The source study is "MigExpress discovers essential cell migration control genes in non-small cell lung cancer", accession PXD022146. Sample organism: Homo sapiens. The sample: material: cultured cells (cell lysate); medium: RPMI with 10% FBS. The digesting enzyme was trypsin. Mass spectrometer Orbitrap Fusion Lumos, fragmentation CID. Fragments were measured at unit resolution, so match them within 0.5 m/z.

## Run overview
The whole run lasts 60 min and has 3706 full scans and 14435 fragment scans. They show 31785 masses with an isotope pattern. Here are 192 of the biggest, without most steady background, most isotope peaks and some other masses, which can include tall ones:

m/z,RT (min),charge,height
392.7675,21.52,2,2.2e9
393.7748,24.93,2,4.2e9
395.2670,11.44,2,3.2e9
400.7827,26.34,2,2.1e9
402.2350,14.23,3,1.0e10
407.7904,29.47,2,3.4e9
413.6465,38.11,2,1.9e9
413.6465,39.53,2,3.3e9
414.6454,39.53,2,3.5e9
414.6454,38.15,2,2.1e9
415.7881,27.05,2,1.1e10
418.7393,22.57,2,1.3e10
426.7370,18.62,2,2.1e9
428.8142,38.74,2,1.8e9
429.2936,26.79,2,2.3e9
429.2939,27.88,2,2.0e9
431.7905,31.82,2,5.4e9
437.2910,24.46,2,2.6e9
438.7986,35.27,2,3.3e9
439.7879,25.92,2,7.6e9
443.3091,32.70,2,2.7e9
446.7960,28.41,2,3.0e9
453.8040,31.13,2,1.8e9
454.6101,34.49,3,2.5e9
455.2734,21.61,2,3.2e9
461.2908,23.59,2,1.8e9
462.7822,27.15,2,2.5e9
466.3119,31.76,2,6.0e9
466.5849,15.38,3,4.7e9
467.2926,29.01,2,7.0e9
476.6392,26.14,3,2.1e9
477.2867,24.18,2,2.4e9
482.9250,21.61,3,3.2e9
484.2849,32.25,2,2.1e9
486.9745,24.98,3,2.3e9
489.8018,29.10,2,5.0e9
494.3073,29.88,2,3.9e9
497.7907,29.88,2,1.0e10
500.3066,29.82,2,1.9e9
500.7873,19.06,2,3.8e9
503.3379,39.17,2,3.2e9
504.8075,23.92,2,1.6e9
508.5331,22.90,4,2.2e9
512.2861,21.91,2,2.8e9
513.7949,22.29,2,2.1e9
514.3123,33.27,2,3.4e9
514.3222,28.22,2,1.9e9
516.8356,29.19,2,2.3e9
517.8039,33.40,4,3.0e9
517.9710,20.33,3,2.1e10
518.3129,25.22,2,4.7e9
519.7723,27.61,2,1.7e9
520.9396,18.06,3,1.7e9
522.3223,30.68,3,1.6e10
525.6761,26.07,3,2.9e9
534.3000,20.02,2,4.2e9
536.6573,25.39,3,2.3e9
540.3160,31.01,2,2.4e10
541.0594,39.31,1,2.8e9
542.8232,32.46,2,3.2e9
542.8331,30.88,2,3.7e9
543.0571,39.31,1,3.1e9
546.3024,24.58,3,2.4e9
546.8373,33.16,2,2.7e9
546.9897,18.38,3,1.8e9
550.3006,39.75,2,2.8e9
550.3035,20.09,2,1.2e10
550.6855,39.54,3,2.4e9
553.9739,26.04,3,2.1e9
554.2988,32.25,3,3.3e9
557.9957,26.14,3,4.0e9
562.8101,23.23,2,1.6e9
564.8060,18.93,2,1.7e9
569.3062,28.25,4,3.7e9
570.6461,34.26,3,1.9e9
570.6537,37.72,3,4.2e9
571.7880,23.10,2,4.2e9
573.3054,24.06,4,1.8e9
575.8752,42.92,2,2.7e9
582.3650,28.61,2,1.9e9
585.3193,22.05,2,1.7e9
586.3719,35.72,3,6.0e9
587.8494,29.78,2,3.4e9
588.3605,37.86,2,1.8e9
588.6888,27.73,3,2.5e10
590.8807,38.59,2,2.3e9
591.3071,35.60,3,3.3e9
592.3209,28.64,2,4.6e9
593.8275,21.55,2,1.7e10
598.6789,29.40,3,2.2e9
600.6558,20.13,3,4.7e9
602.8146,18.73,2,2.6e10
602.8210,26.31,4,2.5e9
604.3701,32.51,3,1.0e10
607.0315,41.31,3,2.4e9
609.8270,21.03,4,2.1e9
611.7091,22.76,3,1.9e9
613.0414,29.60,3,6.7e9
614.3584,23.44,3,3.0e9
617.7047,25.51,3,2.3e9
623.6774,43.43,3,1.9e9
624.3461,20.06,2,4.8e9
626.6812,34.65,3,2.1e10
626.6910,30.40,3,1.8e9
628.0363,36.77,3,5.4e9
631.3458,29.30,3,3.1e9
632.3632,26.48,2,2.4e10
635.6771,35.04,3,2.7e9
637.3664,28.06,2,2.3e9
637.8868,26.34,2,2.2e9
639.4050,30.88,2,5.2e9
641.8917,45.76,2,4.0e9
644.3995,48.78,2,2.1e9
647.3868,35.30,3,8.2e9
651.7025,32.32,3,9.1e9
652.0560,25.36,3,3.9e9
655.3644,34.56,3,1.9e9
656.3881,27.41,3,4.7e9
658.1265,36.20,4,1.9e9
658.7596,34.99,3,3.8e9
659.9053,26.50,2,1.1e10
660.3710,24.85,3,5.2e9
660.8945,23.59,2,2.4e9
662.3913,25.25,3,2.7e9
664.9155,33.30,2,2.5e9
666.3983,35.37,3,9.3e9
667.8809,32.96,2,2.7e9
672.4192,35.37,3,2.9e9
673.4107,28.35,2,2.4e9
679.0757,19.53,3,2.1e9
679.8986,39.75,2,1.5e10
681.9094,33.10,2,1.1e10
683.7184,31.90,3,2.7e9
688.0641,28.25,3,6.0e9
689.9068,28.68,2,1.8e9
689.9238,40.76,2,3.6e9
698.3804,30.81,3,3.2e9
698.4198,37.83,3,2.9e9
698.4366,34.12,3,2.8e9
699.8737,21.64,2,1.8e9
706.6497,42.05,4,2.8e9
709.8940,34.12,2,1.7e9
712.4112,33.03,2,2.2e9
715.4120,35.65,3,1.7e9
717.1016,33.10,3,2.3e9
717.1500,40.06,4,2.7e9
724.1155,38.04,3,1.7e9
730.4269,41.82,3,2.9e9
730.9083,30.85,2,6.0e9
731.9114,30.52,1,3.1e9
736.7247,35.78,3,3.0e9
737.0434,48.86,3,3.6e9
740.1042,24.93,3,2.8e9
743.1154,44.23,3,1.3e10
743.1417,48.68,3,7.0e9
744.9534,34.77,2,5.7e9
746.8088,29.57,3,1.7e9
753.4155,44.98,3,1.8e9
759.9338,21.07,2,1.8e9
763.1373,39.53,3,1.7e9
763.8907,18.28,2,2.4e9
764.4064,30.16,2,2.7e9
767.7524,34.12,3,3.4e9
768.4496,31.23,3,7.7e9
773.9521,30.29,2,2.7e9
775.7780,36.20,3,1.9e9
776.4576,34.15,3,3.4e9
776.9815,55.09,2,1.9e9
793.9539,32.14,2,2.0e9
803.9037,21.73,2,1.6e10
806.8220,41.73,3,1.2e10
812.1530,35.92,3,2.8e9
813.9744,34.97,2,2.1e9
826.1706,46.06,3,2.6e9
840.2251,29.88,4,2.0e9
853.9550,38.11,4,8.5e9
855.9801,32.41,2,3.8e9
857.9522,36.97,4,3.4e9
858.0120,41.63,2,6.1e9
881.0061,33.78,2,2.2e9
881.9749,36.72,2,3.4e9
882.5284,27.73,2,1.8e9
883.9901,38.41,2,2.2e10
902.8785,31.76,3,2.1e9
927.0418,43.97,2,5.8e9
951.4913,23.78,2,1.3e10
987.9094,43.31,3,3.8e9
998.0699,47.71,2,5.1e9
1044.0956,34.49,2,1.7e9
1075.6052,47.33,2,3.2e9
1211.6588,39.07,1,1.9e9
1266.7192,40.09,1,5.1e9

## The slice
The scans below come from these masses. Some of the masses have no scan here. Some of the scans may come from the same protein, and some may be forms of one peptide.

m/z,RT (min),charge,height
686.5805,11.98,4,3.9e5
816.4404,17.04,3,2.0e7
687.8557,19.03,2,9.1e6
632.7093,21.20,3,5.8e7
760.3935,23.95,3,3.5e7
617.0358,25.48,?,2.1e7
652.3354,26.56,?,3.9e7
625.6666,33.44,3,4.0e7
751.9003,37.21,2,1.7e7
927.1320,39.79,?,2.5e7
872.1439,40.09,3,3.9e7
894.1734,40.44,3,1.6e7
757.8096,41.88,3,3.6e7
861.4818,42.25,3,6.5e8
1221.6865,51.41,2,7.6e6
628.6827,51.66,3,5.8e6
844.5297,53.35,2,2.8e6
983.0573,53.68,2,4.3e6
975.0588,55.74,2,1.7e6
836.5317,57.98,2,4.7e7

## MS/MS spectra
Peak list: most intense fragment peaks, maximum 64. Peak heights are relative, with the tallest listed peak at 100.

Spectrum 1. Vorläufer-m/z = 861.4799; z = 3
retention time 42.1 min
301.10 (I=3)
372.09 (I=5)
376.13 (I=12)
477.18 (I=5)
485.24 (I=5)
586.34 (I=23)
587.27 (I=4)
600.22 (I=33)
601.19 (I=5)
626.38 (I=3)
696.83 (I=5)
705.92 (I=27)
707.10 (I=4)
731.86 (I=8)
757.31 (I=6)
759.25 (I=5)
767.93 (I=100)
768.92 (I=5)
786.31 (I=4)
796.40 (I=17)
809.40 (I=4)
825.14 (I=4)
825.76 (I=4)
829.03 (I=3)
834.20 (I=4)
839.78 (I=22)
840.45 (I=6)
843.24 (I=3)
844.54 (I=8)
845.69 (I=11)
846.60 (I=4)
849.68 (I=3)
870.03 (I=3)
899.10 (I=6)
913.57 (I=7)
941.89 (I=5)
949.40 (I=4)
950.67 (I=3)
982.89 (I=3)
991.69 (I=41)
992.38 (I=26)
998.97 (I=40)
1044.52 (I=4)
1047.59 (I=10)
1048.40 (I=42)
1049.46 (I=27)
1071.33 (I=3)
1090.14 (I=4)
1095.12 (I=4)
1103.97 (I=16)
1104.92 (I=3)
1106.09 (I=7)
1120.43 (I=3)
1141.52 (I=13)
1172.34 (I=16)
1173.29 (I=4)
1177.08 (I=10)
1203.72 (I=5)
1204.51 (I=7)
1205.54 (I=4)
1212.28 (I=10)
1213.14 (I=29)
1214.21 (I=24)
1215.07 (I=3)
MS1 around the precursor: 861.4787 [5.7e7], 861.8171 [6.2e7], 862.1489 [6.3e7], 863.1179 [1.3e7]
Fragment ions:
  301.10 b1
  372.09 b2
  376.13 y1
  485.24 b3
  586.34 y3
  587.27 y3 M+1
  600.22 b4
  601.19 b4 M+1
  757.31 y5
  767.93 y10²⁺
  786.31 b5
  796.40 b10²⁺
  844.54 y6
  870.03 b11²⁺
  899.10 y12²⁺
  913.57 b12²⁺
  941.89 b13²⁺
  992.38 y13²⁺
  998.97 b14²⁺
  1047.59 b15²⁺
  1048.40 b7
  1103.97 b16²⁺
  1106.09 y15²⁺
  1120.43 y8
  1141.52 y16²⁺
Assignment: (+229.16)-AAIDWFDGK(+229.16)EFSGNPIK(+229.16) (99%)
Protein: RNA-binding protein FUS (FUS, P35637)

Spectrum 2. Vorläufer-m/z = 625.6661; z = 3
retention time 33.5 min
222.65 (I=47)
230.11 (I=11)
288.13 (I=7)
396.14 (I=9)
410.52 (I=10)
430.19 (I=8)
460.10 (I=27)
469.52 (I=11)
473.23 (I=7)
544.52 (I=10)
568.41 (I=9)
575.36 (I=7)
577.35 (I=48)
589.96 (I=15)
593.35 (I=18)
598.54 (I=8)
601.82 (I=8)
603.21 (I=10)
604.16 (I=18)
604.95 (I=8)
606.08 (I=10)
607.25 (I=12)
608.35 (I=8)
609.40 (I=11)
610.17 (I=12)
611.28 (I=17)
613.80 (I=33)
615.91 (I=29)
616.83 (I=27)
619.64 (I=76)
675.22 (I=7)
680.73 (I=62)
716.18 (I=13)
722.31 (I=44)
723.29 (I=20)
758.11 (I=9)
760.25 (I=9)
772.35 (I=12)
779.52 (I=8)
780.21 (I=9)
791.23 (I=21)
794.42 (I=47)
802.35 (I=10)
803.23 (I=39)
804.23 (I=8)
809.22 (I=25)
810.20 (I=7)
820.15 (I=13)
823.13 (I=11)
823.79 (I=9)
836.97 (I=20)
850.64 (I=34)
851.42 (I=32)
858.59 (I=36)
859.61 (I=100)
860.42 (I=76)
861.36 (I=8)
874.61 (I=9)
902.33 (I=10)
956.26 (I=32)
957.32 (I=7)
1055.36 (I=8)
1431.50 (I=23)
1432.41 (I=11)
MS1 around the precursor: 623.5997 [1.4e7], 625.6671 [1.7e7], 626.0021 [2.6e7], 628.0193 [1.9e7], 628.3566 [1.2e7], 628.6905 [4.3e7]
Fragment ions:
  222.65 y3²⁺
  288.13 y2
  410.52 y7²⁺
  430.19 b2
  460.10 y8²⁺
  575.36 b3-H2O
  577.35 y10²⁺
  593.35 b3
  606.08 b9-H2O²⁺
  619.64 parent-H2O³⁺
  716.18 b11²⁺ or y6-NH3
  722.31 b4
  780.21 y13²⁺
  791.23 b5-H2O
  794.42 b12²⁺
  809.22 b5
  810.20 b5 M+1
  820.15 y7
  850.64 b13²⁺
  902.33 y8-NH3
  956.26 b6
  957.32 b6 M+1
  1055.36 b7
  1431.50 b11
  1432.41 b11 M+1
Assignment: (+229.16)-SLYESFVSSSDRLR (99%)
Protein: Negative elongation factor E (NELFE, P18615)

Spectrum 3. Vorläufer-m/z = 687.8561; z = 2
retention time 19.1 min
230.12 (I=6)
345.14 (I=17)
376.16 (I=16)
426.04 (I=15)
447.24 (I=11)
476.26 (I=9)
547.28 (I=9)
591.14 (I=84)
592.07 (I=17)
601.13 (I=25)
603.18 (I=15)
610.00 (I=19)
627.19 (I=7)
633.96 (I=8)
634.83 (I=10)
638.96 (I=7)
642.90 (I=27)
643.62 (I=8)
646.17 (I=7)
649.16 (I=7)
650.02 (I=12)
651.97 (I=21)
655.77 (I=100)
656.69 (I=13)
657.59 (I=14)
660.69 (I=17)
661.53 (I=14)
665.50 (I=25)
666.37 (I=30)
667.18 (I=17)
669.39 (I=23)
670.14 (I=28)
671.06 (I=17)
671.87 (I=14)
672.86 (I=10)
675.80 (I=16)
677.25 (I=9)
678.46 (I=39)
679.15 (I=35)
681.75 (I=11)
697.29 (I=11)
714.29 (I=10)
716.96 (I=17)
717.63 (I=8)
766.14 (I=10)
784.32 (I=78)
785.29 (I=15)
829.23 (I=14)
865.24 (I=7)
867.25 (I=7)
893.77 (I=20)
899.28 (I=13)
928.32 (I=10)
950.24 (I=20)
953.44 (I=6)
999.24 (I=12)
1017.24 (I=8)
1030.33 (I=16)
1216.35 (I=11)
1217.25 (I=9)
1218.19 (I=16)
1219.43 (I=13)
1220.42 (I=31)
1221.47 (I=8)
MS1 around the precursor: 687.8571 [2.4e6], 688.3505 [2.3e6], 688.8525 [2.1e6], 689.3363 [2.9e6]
Fragment ions:
  345.14 b1
  376.16 y1
  447.24 y2
  476.26 b2
  591.14 b3
  592.07 b3 M+1
  678.46 parent-H2O²⁺
  697.29 y4
  784.32 y5
  785.29 y5 M+1
  899.28 y6
  928.32 b6
  999.24 b7
  1030.33 y7
Assignment: (+229.16)-DMDSSYAK(+229.16) (99%)
Protein: Ataxin-2 (ATXN2, Q99700)

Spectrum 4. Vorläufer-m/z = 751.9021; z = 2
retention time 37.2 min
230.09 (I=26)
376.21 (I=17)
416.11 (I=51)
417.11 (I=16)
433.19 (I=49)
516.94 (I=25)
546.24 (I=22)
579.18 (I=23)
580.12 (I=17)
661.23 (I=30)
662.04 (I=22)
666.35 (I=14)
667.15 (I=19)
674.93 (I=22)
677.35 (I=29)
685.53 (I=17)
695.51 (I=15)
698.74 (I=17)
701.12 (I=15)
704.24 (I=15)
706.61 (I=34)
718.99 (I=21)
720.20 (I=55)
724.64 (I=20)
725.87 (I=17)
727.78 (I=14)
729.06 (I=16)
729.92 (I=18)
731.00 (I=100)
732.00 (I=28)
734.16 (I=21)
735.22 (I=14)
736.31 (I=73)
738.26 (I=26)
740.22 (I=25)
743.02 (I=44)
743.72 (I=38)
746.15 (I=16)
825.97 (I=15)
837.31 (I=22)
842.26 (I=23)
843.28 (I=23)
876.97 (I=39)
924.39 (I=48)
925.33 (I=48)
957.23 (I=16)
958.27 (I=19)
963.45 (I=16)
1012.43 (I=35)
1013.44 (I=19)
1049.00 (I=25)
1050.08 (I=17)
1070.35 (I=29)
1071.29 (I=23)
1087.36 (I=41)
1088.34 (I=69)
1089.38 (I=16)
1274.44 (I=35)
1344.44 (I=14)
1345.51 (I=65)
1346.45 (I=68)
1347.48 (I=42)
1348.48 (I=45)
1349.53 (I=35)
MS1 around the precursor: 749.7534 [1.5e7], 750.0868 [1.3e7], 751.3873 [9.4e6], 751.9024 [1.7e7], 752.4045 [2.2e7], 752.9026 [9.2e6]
Fragment ions:
  376.21 y1
  416.11 b1
  417.11 b1 M+1
  433.19 y2
  546.24 y3
  579.18 b2
  666.35 b3
  677.35 y4
  743.02 parent-H2O²⁺
  837.31 y5
  924.39 y6
  957.23 b5
  1070.35 b6
  1071.29 b6 M+1
  1087.36 y7
Assignment: (+229.16)-WYSC(+57.02)MLGK(+229.16) (99%)
Protein: RNA N(6)-adenosine-methyltransferase METTL16 (METTL16, Q86W50)

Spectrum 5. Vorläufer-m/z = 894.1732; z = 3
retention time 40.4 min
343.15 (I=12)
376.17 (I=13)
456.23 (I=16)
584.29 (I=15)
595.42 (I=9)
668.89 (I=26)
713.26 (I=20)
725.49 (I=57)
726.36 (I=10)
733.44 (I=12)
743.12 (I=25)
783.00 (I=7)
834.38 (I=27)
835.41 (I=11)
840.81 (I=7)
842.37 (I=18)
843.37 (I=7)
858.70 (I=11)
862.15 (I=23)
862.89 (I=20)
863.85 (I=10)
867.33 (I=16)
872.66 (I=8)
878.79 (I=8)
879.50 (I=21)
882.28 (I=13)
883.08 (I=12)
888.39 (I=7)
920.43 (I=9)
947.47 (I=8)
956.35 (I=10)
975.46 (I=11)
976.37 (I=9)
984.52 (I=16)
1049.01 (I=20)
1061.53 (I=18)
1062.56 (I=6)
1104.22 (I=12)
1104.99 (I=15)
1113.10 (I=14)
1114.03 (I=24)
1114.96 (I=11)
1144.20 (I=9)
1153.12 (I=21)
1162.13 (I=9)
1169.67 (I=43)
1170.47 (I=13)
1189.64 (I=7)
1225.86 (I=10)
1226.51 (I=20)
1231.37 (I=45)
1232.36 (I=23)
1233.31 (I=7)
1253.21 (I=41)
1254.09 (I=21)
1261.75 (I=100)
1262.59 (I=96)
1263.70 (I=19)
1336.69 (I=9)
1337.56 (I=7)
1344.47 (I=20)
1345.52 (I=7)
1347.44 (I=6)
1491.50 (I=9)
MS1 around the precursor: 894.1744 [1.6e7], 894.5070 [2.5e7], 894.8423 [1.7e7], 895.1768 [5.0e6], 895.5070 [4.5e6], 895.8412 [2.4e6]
Fragment ions:
  343.15 b1
  376.17 y1
  456.23 b2
  584.29 b3
  595.42 y6²⁺
  668.89 y7²⁺
  713.26 b4
  725.49 y8²⁺
  733.44 y2
  783.00 y9²⁺
  834.38 y3
  835.41 y3 M+1
  842.37 b5
  843.37 b5 M+1
  862.89 y10²⁺
  867.33 b12²⁺
  888.39 parent-H2O³⁺
  920.43 y11²⁺
  947.47 y4
  956.35 b6
  975.46 y12-H2O²⁺
  984.52 y12²⁺
  1049.01 y13²⁺
  1061.53 y5
  1062.56 y5 M+1
  1113.10 y14²⁺
  1144.20 b15-H2O²⁺
  1153.12 b15²⁺
  1169.67 y15²⁺
  1189.64 y6
  1231.37 b8
  1232.36 b8 M+1
  1336.69 y7
  1337.56 y7 M+1
  1344.47 b9
  1345.52 b9 M+1
  1491.50 b10
Assignment: (+229.16)-LLQEENC(+57.02)DIFQNLTK(+229.16)K(+229.16) (99%)
Protein: 3',5'-cyclic-AMP phosphodiesterase 4D (PDE4D, Q08499)

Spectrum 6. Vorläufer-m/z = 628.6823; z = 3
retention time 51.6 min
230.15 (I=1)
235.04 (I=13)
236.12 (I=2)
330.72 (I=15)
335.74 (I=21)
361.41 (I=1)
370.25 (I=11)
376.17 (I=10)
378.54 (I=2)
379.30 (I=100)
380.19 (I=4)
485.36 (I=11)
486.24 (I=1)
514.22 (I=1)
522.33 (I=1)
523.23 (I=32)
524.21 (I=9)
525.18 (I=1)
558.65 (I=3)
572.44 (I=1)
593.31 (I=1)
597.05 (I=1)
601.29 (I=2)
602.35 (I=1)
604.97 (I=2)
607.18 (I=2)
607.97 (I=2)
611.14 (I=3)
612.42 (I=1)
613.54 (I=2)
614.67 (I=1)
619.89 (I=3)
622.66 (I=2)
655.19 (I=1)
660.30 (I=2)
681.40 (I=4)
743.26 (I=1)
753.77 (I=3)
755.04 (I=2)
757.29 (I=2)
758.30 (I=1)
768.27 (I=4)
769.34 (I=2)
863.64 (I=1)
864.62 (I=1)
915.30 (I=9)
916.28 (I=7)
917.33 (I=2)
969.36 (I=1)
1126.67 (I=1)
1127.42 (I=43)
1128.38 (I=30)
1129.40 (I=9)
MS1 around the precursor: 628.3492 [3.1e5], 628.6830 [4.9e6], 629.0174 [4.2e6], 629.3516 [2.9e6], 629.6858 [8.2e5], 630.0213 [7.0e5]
Fragment ions:
  330.72 y3²⁺
  376.17 y1
  379.30 y4²⁺
  485.36 y6²⁺
  523.23 y2
  524.21 y2 M+1
  558.65 y7²⁺
  660.30 y3
  681.40 b9²⁺
  755.04 b10²⁺
  757.29 y4
  758.30 y4 M+1
  768.27 b4
  769.34 b4 M+1
  915.30 b5
  916.28 b5 M+1
  969.36 y6
  1127.42 b7
  1128.38 b7 M+1
Assignment: (+229.16)-MFFLFPDPHFK(+229.16) (99%)
Protein: tRNA (guanine-N(7)-)-methyltransferase (METTL1, Q9UBP6)

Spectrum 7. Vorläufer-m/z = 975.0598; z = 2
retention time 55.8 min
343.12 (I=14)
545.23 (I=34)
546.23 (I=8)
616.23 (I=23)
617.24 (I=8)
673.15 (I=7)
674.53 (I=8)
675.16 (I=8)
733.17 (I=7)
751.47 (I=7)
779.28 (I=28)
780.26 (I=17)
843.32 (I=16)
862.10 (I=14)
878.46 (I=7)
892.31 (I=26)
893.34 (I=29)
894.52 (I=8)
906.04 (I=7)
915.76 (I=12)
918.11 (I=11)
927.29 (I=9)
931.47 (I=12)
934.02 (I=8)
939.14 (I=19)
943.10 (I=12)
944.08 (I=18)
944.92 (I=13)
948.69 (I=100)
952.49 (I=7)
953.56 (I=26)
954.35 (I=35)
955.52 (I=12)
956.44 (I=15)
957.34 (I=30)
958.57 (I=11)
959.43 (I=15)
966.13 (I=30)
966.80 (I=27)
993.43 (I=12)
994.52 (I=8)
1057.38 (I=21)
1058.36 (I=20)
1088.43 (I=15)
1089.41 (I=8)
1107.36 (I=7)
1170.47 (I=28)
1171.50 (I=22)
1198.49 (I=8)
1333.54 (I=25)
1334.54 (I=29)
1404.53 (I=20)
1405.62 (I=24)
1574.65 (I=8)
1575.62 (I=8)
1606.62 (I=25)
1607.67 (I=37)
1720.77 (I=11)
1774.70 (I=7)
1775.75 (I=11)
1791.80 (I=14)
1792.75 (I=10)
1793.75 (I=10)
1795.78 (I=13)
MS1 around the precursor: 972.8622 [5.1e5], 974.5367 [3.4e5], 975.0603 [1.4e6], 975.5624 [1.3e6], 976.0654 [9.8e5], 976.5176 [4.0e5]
Fragment ions:
  343.12 b1
  545.23 b2
  546.23 b2 M+1
  616.23 b3
  617.24 b3 M+1
  779.28 b4
  780.26 b4 M+1
  843.32 y7
  892.31 b5
  956.44 y8
  966.13 parent-H2O²⁺
  993.43 b6
  994.52 b6 M+1
  1057.38 y9
  1088.43 b7-H2O
  1089.41 b7-H2O M+1
  1170.47 y10
  1171.50 y10 M+1
  1333.54 y11
  1404.53 y12
  1574.65 b11
  1575.62 b11 M+1
  1606.62 y13
  1774.70 b13
Assignment: (+229.16)-LW(+15.99)AYLTINQLLAER (90%)
Protein: Inter-alpha-trypsin inhibitor heavy chain H2 (ITIH2, P19823)

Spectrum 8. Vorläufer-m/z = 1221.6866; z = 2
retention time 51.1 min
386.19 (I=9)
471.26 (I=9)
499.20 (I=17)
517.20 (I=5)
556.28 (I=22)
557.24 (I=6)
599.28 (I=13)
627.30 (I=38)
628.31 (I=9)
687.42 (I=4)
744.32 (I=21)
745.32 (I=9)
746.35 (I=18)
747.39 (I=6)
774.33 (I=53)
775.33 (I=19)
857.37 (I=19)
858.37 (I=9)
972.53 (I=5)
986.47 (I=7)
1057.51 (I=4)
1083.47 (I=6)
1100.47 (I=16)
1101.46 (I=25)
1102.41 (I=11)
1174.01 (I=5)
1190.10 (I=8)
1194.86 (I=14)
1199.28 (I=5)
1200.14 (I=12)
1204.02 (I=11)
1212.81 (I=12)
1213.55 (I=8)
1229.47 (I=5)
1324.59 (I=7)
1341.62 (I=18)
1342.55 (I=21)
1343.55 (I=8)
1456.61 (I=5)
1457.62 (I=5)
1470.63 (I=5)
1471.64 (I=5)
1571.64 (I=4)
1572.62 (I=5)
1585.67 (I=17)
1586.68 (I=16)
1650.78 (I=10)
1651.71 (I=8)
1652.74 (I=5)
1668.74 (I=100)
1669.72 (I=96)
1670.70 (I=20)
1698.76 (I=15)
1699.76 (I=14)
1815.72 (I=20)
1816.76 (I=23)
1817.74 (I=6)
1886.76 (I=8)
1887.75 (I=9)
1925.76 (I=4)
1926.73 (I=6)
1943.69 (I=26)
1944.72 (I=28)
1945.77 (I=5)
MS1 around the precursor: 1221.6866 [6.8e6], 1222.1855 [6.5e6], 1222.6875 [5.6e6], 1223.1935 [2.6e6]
Fragment ions:
  386.19 b2
  471.26 a3
  499.20 b3
  517.20 y4
  556.28 b4
  557.24 b4 M+1
  599.28 a5
  627.30 b5
  628.31 b5 M+1
  687.42 y6
  744.32 y7
  745.32 y7 M+1
  746.35 a6
  774.33 b6
  775.33 b6 M+1
  857.37 y8
  858.37 y8 M+1
  986.47 y9
  1057.51 y20²⁺
  1100.47 y10
  1101.46 b9
  1102.41 b9 M+1
  1212.81 parent-H2O²⁺
  1213.55 y11
  1229.47 b10
  1341.62 y12
  1342.55 b11
  1343.55 b11 M+1
  1456.61 b12
  1457.62 b12 M+1
  1470.63 y13
  1471.64 y13 M+1
  1571.64 y14
  1585.67 b13
  1586.68 b13 M+1
  1650.78 y15-H2O
  1668.74 y15
  1669.72 y15 M+1
  1698.76 b14
  1699.76 b14 M+1
  1815.72 y16
  1816.76 y16 M+1
  1886.76 y17
  1887.75 y17 M+1
  1926.73 y18-NH3
Assignment: (+229.16)-VGIGAFPTEQINEIGGLLQTR (99%)
Protein: Adenylosuccinate synthetase isozyme 1 (ADSS1, Q8N142)

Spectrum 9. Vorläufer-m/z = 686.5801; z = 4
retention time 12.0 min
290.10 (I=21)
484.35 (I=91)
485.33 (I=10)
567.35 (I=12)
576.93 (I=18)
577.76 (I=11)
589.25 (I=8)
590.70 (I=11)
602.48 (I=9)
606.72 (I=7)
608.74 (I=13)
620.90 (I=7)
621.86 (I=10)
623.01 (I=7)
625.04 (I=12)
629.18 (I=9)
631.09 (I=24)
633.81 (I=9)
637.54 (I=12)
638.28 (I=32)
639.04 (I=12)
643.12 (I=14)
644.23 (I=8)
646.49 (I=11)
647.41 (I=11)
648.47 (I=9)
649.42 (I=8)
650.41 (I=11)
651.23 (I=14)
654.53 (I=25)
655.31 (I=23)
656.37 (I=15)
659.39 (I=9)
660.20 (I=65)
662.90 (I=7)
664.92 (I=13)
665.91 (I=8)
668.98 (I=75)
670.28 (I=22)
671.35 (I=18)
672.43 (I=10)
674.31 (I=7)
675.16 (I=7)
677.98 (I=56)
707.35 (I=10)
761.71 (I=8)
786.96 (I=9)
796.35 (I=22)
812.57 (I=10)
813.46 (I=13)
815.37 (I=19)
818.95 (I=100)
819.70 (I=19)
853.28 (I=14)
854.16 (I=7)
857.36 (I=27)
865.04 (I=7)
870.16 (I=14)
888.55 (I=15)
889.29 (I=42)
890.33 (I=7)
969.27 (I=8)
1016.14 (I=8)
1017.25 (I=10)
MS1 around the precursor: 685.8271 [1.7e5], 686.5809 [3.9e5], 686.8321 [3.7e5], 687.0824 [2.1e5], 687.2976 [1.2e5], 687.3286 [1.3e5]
Fragment ions:
  290.10 y2
  484.35 b5²⁺
  620.90 y11²⁺
  668.98 b18³⁺ or y13-H2O²⁺
  677.98 y13²⁺
  796.35 y7
  818.95 b22³⁺
  853.28 y8
  854.16 y8 M+1
  889.29 y19²⁺
  1016.14 y9
Assignment: (+229.16)-APK(+229.16)PDGPGGGPGGSHM(+31.99)GGNYGDDR (90%)
Protein: RNA-binding protein FUS (FUS, P35637)

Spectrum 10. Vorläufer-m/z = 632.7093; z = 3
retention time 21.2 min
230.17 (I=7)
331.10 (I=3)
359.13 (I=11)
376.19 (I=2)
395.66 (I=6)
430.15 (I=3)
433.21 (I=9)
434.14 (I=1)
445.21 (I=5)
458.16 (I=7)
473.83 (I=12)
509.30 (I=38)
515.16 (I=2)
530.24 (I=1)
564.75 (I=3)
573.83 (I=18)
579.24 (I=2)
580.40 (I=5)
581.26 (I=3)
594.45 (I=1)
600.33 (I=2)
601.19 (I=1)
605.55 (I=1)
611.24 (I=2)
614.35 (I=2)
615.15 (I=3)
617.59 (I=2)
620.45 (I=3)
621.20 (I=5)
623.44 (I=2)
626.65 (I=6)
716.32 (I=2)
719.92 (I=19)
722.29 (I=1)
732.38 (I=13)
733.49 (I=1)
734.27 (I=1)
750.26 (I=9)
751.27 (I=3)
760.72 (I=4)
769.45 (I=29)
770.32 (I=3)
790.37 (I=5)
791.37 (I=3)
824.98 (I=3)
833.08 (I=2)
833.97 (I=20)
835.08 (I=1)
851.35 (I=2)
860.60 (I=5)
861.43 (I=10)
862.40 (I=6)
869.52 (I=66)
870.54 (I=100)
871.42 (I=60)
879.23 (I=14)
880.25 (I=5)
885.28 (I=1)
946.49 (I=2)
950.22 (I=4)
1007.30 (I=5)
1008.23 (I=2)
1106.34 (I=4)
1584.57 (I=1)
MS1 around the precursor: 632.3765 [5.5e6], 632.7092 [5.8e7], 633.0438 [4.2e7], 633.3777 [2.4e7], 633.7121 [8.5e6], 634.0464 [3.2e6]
Fragment ions:
  331.10 a1
  359.13 b1
  376.19 y1
  395.66 y3²⁺
  430.15 a2
  433.21 y2
  434.14 y2 M+1
  445.21 y4²⁺
  458.16 b2
  473.83 y5²⁺
  509.30 y6²⁺
  564.75 y7-H2O²⁺
  573.83 y7²⁺
  621.20 b3
  626.65 parent-H2O³⁺
  719.92 y9²⁺
  732.38 b9²⁺
  750.26 b4
  751.27 b4 M+1
  769.45 y10²⁺
  790.37 y3
  791.37 y3 M+1
  879.23 b5
  880.25 b5 M+1
  946.49 y5
  950.22 b6
  1007.30 b7
  1008.23 b7 M+1
  1106.34 b8
Assignment: (+229.16)-EVYEEAGVK(+229.16)GK(+229.16) (99%)
Protein: Diphosphoinositol polyphosphate phosphohydrolase 2 (NUDT4, Q9NZJ9) (or a close relative)

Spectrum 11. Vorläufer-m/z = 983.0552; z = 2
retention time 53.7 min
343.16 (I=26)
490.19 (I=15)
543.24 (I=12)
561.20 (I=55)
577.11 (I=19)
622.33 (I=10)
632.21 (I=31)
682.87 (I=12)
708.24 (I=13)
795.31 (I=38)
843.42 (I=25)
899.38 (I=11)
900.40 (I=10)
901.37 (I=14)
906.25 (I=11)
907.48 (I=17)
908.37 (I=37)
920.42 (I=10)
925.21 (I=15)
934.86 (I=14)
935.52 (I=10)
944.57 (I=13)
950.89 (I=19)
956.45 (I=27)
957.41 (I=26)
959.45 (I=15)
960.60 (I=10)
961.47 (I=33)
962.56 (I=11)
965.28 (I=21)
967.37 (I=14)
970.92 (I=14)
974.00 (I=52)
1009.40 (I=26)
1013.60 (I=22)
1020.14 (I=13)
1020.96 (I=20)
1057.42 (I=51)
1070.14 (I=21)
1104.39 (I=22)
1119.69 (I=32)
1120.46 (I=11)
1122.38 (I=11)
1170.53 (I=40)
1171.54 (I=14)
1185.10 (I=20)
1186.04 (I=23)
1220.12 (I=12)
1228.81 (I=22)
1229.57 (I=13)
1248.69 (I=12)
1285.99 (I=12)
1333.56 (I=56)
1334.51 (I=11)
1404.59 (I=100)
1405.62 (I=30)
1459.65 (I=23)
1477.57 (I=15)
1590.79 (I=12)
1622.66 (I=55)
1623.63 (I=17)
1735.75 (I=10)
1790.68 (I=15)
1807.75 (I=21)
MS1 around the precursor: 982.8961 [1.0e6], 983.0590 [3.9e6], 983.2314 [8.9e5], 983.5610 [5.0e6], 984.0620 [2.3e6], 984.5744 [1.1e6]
Relative to scan 7, the neutral mass is about 15.99 Da heavier. The peaks in common include scan 7's b1, y7, y8, y9, y10, y11 and y12. Shifted by that mass: scan 7's b2 to 561.20, b3 to 632.21, b4 to 795.31, b5 to 908.37, b6 to 1009.40.
Fragment ions:
  343.16 b1
  543.24 b2-H2O
  561.20 b2
  632.21 b3
  795.31 b4
  843.42 y7
  908.37 b5
  956.45 y8
  974.00 parent-H2O²⁺
  1009.40 b6
  1057.42 y9
  1122.38 b7
  1170.53 y10
  1171.54 y10 M+1
  1333.56 y11
  1334.51 y11 M+1
  1404.59 y12
  1405.62 y12 M+1
  1459.65 b10-H2O
  1477.57 b10
  1590.79 b11
  1622.66 y13
  1623.63 y13 M+1
Assignment: (+229.16)-LW(+31.99)AYLTINQLLAER (90%)
Protein: Inter-alpha-trypsin inhibitor heavy chain H2 (ITIH2, P19823)

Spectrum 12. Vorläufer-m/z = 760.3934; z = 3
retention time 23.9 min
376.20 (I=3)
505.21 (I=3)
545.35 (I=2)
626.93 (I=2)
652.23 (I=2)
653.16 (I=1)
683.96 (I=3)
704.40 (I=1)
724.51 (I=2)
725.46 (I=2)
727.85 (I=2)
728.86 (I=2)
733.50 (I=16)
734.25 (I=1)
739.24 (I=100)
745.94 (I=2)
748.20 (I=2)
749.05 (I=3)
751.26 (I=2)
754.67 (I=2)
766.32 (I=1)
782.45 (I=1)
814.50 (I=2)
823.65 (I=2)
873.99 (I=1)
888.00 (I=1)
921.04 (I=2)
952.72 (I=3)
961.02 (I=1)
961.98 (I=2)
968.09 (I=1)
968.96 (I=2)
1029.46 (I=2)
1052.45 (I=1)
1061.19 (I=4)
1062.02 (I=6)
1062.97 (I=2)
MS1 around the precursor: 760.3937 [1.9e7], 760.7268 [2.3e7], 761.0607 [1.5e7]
Fragment ions:
  376.20 y1
  505.21 y2
  683.96 b9²⁺
  754.67 parent-H2O³⁺
  952.72 b13²⁺
Assignment: (+229.16)-DRVPTYQYNM(+15.99)NFEK(+229.16) (90%)
Protein: Caspase-7 (CASP7, P55210)

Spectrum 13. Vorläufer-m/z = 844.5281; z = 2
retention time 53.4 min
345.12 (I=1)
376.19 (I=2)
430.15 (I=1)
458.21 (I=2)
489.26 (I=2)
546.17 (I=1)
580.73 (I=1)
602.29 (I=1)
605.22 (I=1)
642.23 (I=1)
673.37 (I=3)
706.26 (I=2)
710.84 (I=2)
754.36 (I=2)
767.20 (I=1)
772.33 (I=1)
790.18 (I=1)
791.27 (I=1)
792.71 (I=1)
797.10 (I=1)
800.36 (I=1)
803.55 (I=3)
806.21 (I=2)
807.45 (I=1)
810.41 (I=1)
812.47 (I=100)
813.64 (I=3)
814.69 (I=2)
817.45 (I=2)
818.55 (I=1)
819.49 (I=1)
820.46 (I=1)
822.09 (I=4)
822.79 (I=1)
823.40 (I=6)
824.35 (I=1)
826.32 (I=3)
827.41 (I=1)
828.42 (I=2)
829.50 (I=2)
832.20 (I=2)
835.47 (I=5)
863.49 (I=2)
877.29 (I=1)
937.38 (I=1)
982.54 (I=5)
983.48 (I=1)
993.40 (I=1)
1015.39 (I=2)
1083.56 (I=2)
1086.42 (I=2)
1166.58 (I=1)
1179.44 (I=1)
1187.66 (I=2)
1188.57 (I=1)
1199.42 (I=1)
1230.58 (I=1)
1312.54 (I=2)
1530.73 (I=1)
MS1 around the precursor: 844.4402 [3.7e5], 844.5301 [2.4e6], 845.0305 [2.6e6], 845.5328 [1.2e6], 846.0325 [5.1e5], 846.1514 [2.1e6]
Fragment ions:
  376.19 y1
  673.37 y4
  706.26 b4
  835.47 parent-H2O²⁺
  982.54 y7
  983.48 y7 M+1
Assignment: (+229.16)-DIM(+15.99)TPLVALLK(+229.16) (90%)
Protein: HEAT repeat-containing protein 3 (HEATR3, Q7Z4Q2)

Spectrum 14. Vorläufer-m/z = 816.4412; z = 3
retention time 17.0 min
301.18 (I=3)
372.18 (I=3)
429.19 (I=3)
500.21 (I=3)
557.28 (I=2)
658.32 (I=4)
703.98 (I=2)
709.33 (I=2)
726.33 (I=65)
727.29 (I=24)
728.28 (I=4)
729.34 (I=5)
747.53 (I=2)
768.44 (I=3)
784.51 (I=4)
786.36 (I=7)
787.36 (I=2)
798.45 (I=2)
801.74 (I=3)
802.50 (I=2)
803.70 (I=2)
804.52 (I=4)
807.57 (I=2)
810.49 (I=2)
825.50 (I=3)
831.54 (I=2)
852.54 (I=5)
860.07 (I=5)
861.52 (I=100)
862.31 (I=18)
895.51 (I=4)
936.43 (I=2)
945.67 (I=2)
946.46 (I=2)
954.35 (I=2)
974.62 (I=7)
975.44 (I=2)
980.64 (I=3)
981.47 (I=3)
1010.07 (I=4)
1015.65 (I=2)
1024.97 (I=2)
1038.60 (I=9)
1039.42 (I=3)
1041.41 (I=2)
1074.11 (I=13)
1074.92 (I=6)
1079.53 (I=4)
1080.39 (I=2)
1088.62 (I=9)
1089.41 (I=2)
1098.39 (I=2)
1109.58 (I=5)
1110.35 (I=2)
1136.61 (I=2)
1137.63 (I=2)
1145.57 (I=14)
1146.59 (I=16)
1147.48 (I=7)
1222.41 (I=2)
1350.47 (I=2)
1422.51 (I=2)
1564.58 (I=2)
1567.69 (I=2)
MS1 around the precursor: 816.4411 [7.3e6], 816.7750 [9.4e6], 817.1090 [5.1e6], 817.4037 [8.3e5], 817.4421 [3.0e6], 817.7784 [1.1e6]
Fragment ions:
  301.18 b1
  372.18 b2
  429.19 b3
  500.21 b4
  557.28 b5
  658.32 b6
  703.98 y14²⁺
  726.33 y7
  727.29 y7 M+1
  729.34 b7
  747.53 y15²⁺
  768.44 b8-H2O
  786.36 b8
  787.36 b8 M+1
  852.54 b18-H2O²⁺
  860.07 y18²⁺
  861.52 b18²⁺
  895.51 y19²⁺
  954.35 b10
  974.62 y21²⁺
  1010.07 y22²⁺
  1038.60 y23²⁺
  1074.11 y24²⁺
  1088.62 b23²⁺
  1098.39 b12
Assignment: (+229.16)-AAGAGTAGPASGPGVVRDPAASQPR (99%)
Protein: Telomeric repeat-binding factor 2 (TERF2, Q15554)

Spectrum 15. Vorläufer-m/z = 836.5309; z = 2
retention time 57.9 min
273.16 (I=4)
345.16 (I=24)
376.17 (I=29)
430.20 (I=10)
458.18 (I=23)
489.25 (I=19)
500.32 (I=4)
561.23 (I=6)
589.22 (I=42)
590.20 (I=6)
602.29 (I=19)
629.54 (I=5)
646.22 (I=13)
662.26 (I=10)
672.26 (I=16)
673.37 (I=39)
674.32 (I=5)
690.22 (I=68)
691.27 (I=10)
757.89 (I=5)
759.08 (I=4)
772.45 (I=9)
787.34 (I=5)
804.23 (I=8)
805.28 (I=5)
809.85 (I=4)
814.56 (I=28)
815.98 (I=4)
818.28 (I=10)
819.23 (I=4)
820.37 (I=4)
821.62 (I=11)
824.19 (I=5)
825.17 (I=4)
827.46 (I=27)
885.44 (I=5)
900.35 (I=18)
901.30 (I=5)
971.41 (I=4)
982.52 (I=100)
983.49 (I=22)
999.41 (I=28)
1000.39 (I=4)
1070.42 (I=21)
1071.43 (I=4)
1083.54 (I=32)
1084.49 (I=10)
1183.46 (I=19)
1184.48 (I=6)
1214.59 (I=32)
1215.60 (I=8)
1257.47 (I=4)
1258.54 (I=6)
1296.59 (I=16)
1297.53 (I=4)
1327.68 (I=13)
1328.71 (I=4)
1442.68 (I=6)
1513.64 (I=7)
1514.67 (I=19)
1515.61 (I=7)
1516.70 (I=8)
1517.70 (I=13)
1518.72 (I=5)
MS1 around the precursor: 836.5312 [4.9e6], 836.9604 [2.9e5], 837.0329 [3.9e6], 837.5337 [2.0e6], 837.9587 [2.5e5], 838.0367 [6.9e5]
Against scan 13, this peptide measures about 15.99 Da lighter. Shared peaks include scan 13's y1, y4 and y7. Moved by the same mass: scan 13's b4 to 690.22.
Fragment ions:
  345.16 b1
  376.17 y1
  430.20 a2
  458.18 b2
  489.25 y2
  561.23 a3
  589.22 b3
  590.20 b3 M+1
  602.29 y3
  662.26 a4
  672.26 b4-H2O
  673.37 y4
  674.32 y4 M+1
  690.22 b4
  691.27 b4 M+1
  772.45 y5
  787.34 b5
  827.46 parent-H2O²⁺
  885.44 y6
  900.35 b6
  901.30 b6 M+1
  971.41 a7
  982.52 y7
  983.49 y7 M+1
  999.41 b7
  1000.39 b7 M+1
  1070.42 b8
  1071.43 b8 M+1
  1083.54 y8
  1084.49 y8 M+1
  1183.46 b9
  1184.48 b9 M+1
  1214.59 y9
  1215.60 y9 M+1
  1296.59 b10
  1297.53 b10 M+1
  1327.68 y10
  1328.71 y10 M+1
Assignment: (+229.16)-DIMTPLVALLK(+229.16) (99%)
Protein: HEAT repeat-containing protein 3 (HEATR3, Q7Z4Q2)

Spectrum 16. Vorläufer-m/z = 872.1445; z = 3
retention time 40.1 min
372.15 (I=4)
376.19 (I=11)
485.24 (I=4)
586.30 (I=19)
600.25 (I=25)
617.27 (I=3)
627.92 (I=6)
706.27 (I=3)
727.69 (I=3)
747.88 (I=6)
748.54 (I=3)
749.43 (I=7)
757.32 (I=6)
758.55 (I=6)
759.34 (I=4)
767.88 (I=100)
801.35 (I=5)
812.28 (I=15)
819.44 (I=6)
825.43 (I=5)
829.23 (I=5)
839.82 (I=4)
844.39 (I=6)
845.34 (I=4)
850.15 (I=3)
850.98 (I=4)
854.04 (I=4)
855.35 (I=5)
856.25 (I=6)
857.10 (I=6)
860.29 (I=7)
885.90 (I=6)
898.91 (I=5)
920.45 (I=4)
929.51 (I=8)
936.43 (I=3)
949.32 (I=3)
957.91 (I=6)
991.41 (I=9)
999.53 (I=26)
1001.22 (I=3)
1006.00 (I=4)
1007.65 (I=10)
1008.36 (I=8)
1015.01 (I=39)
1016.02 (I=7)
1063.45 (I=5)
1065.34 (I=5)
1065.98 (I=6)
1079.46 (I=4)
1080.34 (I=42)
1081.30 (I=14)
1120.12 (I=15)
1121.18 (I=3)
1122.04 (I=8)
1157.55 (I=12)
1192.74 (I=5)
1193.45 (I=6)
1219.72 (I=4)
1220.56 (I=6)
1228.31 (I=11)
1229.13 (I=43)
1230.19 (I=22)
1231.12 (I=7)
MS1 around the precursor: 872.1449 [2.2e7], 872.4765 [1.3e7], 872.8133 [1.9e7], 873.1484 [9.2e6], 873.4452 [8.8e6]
Against scan 1, this peptide measures about 31.99 Da heavier. The peaks in common include scan 1's b3, b4, y1, y3, y5, y6, y10²⁺ and y12²⁺. Moved by the same mass, divided by the ion's charge: that scan's b7 to 1080.34, b10²⁺ to 812.28, b11²⁺ to 885.90, b12²⁺ to 929.51, b13²⁺ to 957.91.
Fragment ions:
  372.15 b2
  376.19 y1
  485.24 b3
  586.30 y3
  600.25 b4
  747.88 b9²⁺
  757.32 y5
  767.88 y10²⁺
  812.28 b10²⁺
  825.43 y11²⁺
  844.39 y6
  845.34 y6 M+1
  885.90 b11²⁺
  898.91 y12²⁺
  929.51 b12²⁺
  957.91 b13²⁺
  991.41 y7
  999.53 y13-NH3²⁺ or y13-H2O²⁺
  1007.65 y13²⁺
  1015.01 b14²⁺
  1080.34 b7
  1081.30 b7 M+1
  1120.12 b16²⁺
  1122.04 y15²⁺
  1157.55 y16²⁺
Assignment: (+229.16)-AAIDW(+31.99)FDGK(+229.16)EFSGNPIK(+229.16) (90%)
Protein: RNA-binding protein FUS (FUS, P35637)

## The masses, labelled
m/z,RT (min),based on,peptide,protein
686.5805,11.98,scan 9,(+229.16)-APK(+229.16)PDGPGGGPGGSHM(+31.99)GGNYGDDR,FUS
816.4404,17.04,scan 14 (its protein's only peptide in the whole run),(+229.16)-AAGAGTAGPASGPGVVRDPAASQPR,TERF2 (rests on one peptide)
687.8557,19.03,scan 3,(+229.16)-DMDSSYAK(+229.16),ATXN2
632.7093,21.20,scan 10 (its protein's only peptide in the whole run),(+229.16)-EVYEEAGVK(+229.16)GK(+229.16),NUDT4 (or a close relative) (rests on one peptide)
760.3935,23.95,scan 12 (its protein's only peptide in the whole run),(+229.16)-DRVPTYQYNM(+15.99)NFEK(+229.16),CASP7 (rests on one peptide)
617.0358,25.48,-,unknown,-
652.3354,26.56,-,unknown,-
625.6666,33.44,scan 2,(+229.16)-SLYESFVSSSDRLR,NELFE
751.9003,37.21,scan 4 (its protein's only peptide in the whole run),(+229.16)-WYSC(+57.02)MLGK(+229.16),METTL16 (rests on one peptide)
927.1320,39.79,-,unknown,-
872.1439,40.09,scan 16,(+229.16)-AAIDW(+31.99)FDGK(+229.16)EFSGNPIK(+229.16),FUS
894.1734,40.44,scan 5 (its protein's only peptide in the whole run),(+229.16)-LLQEENC(+57.02)DIFQNLTK(+229.16)K(+229.16),PDE4D (rests on one peptide)
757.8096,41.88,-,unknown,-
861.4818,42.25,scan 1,(+229.16)-AAIDWFDGK(+229.16)EFSGNPIK(+229.16),FUS
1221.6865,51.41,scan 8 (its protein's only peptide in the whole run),(+229.16)-VGIGAFPTEQINEIGGLLQTR,ADSS1 (rests on one peptide)
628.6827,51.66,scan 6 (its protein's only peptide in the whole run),(+229.16)-MFFLFPDPHFK(+229.16),METTL1 (rests on one peptide)
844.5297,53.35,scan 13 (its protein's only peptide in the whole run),(+229.16)-DIM(+15.99)TPLVALLK(+229.16),HEATR3 (rests on one peptide)
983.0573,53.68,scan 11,(+229.16)-LW(+31.99)AYLTINQLLAER,ITIH2
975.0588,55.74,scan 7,(+229.16)-LW(+15.99)AYLTINQLLAER,ITIH2
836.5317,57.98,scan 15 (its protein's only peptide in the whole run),(+229.16)-DIMTPLVALLK(+229.16),HEATR3 (rests on one peptide)

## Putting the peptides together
- Scans 1, 9 and 16: 2 peptides of RNA-binding protein FUS (FUS, P35637). These scans cover residues 349-365 and 449-472 of its 526 residues.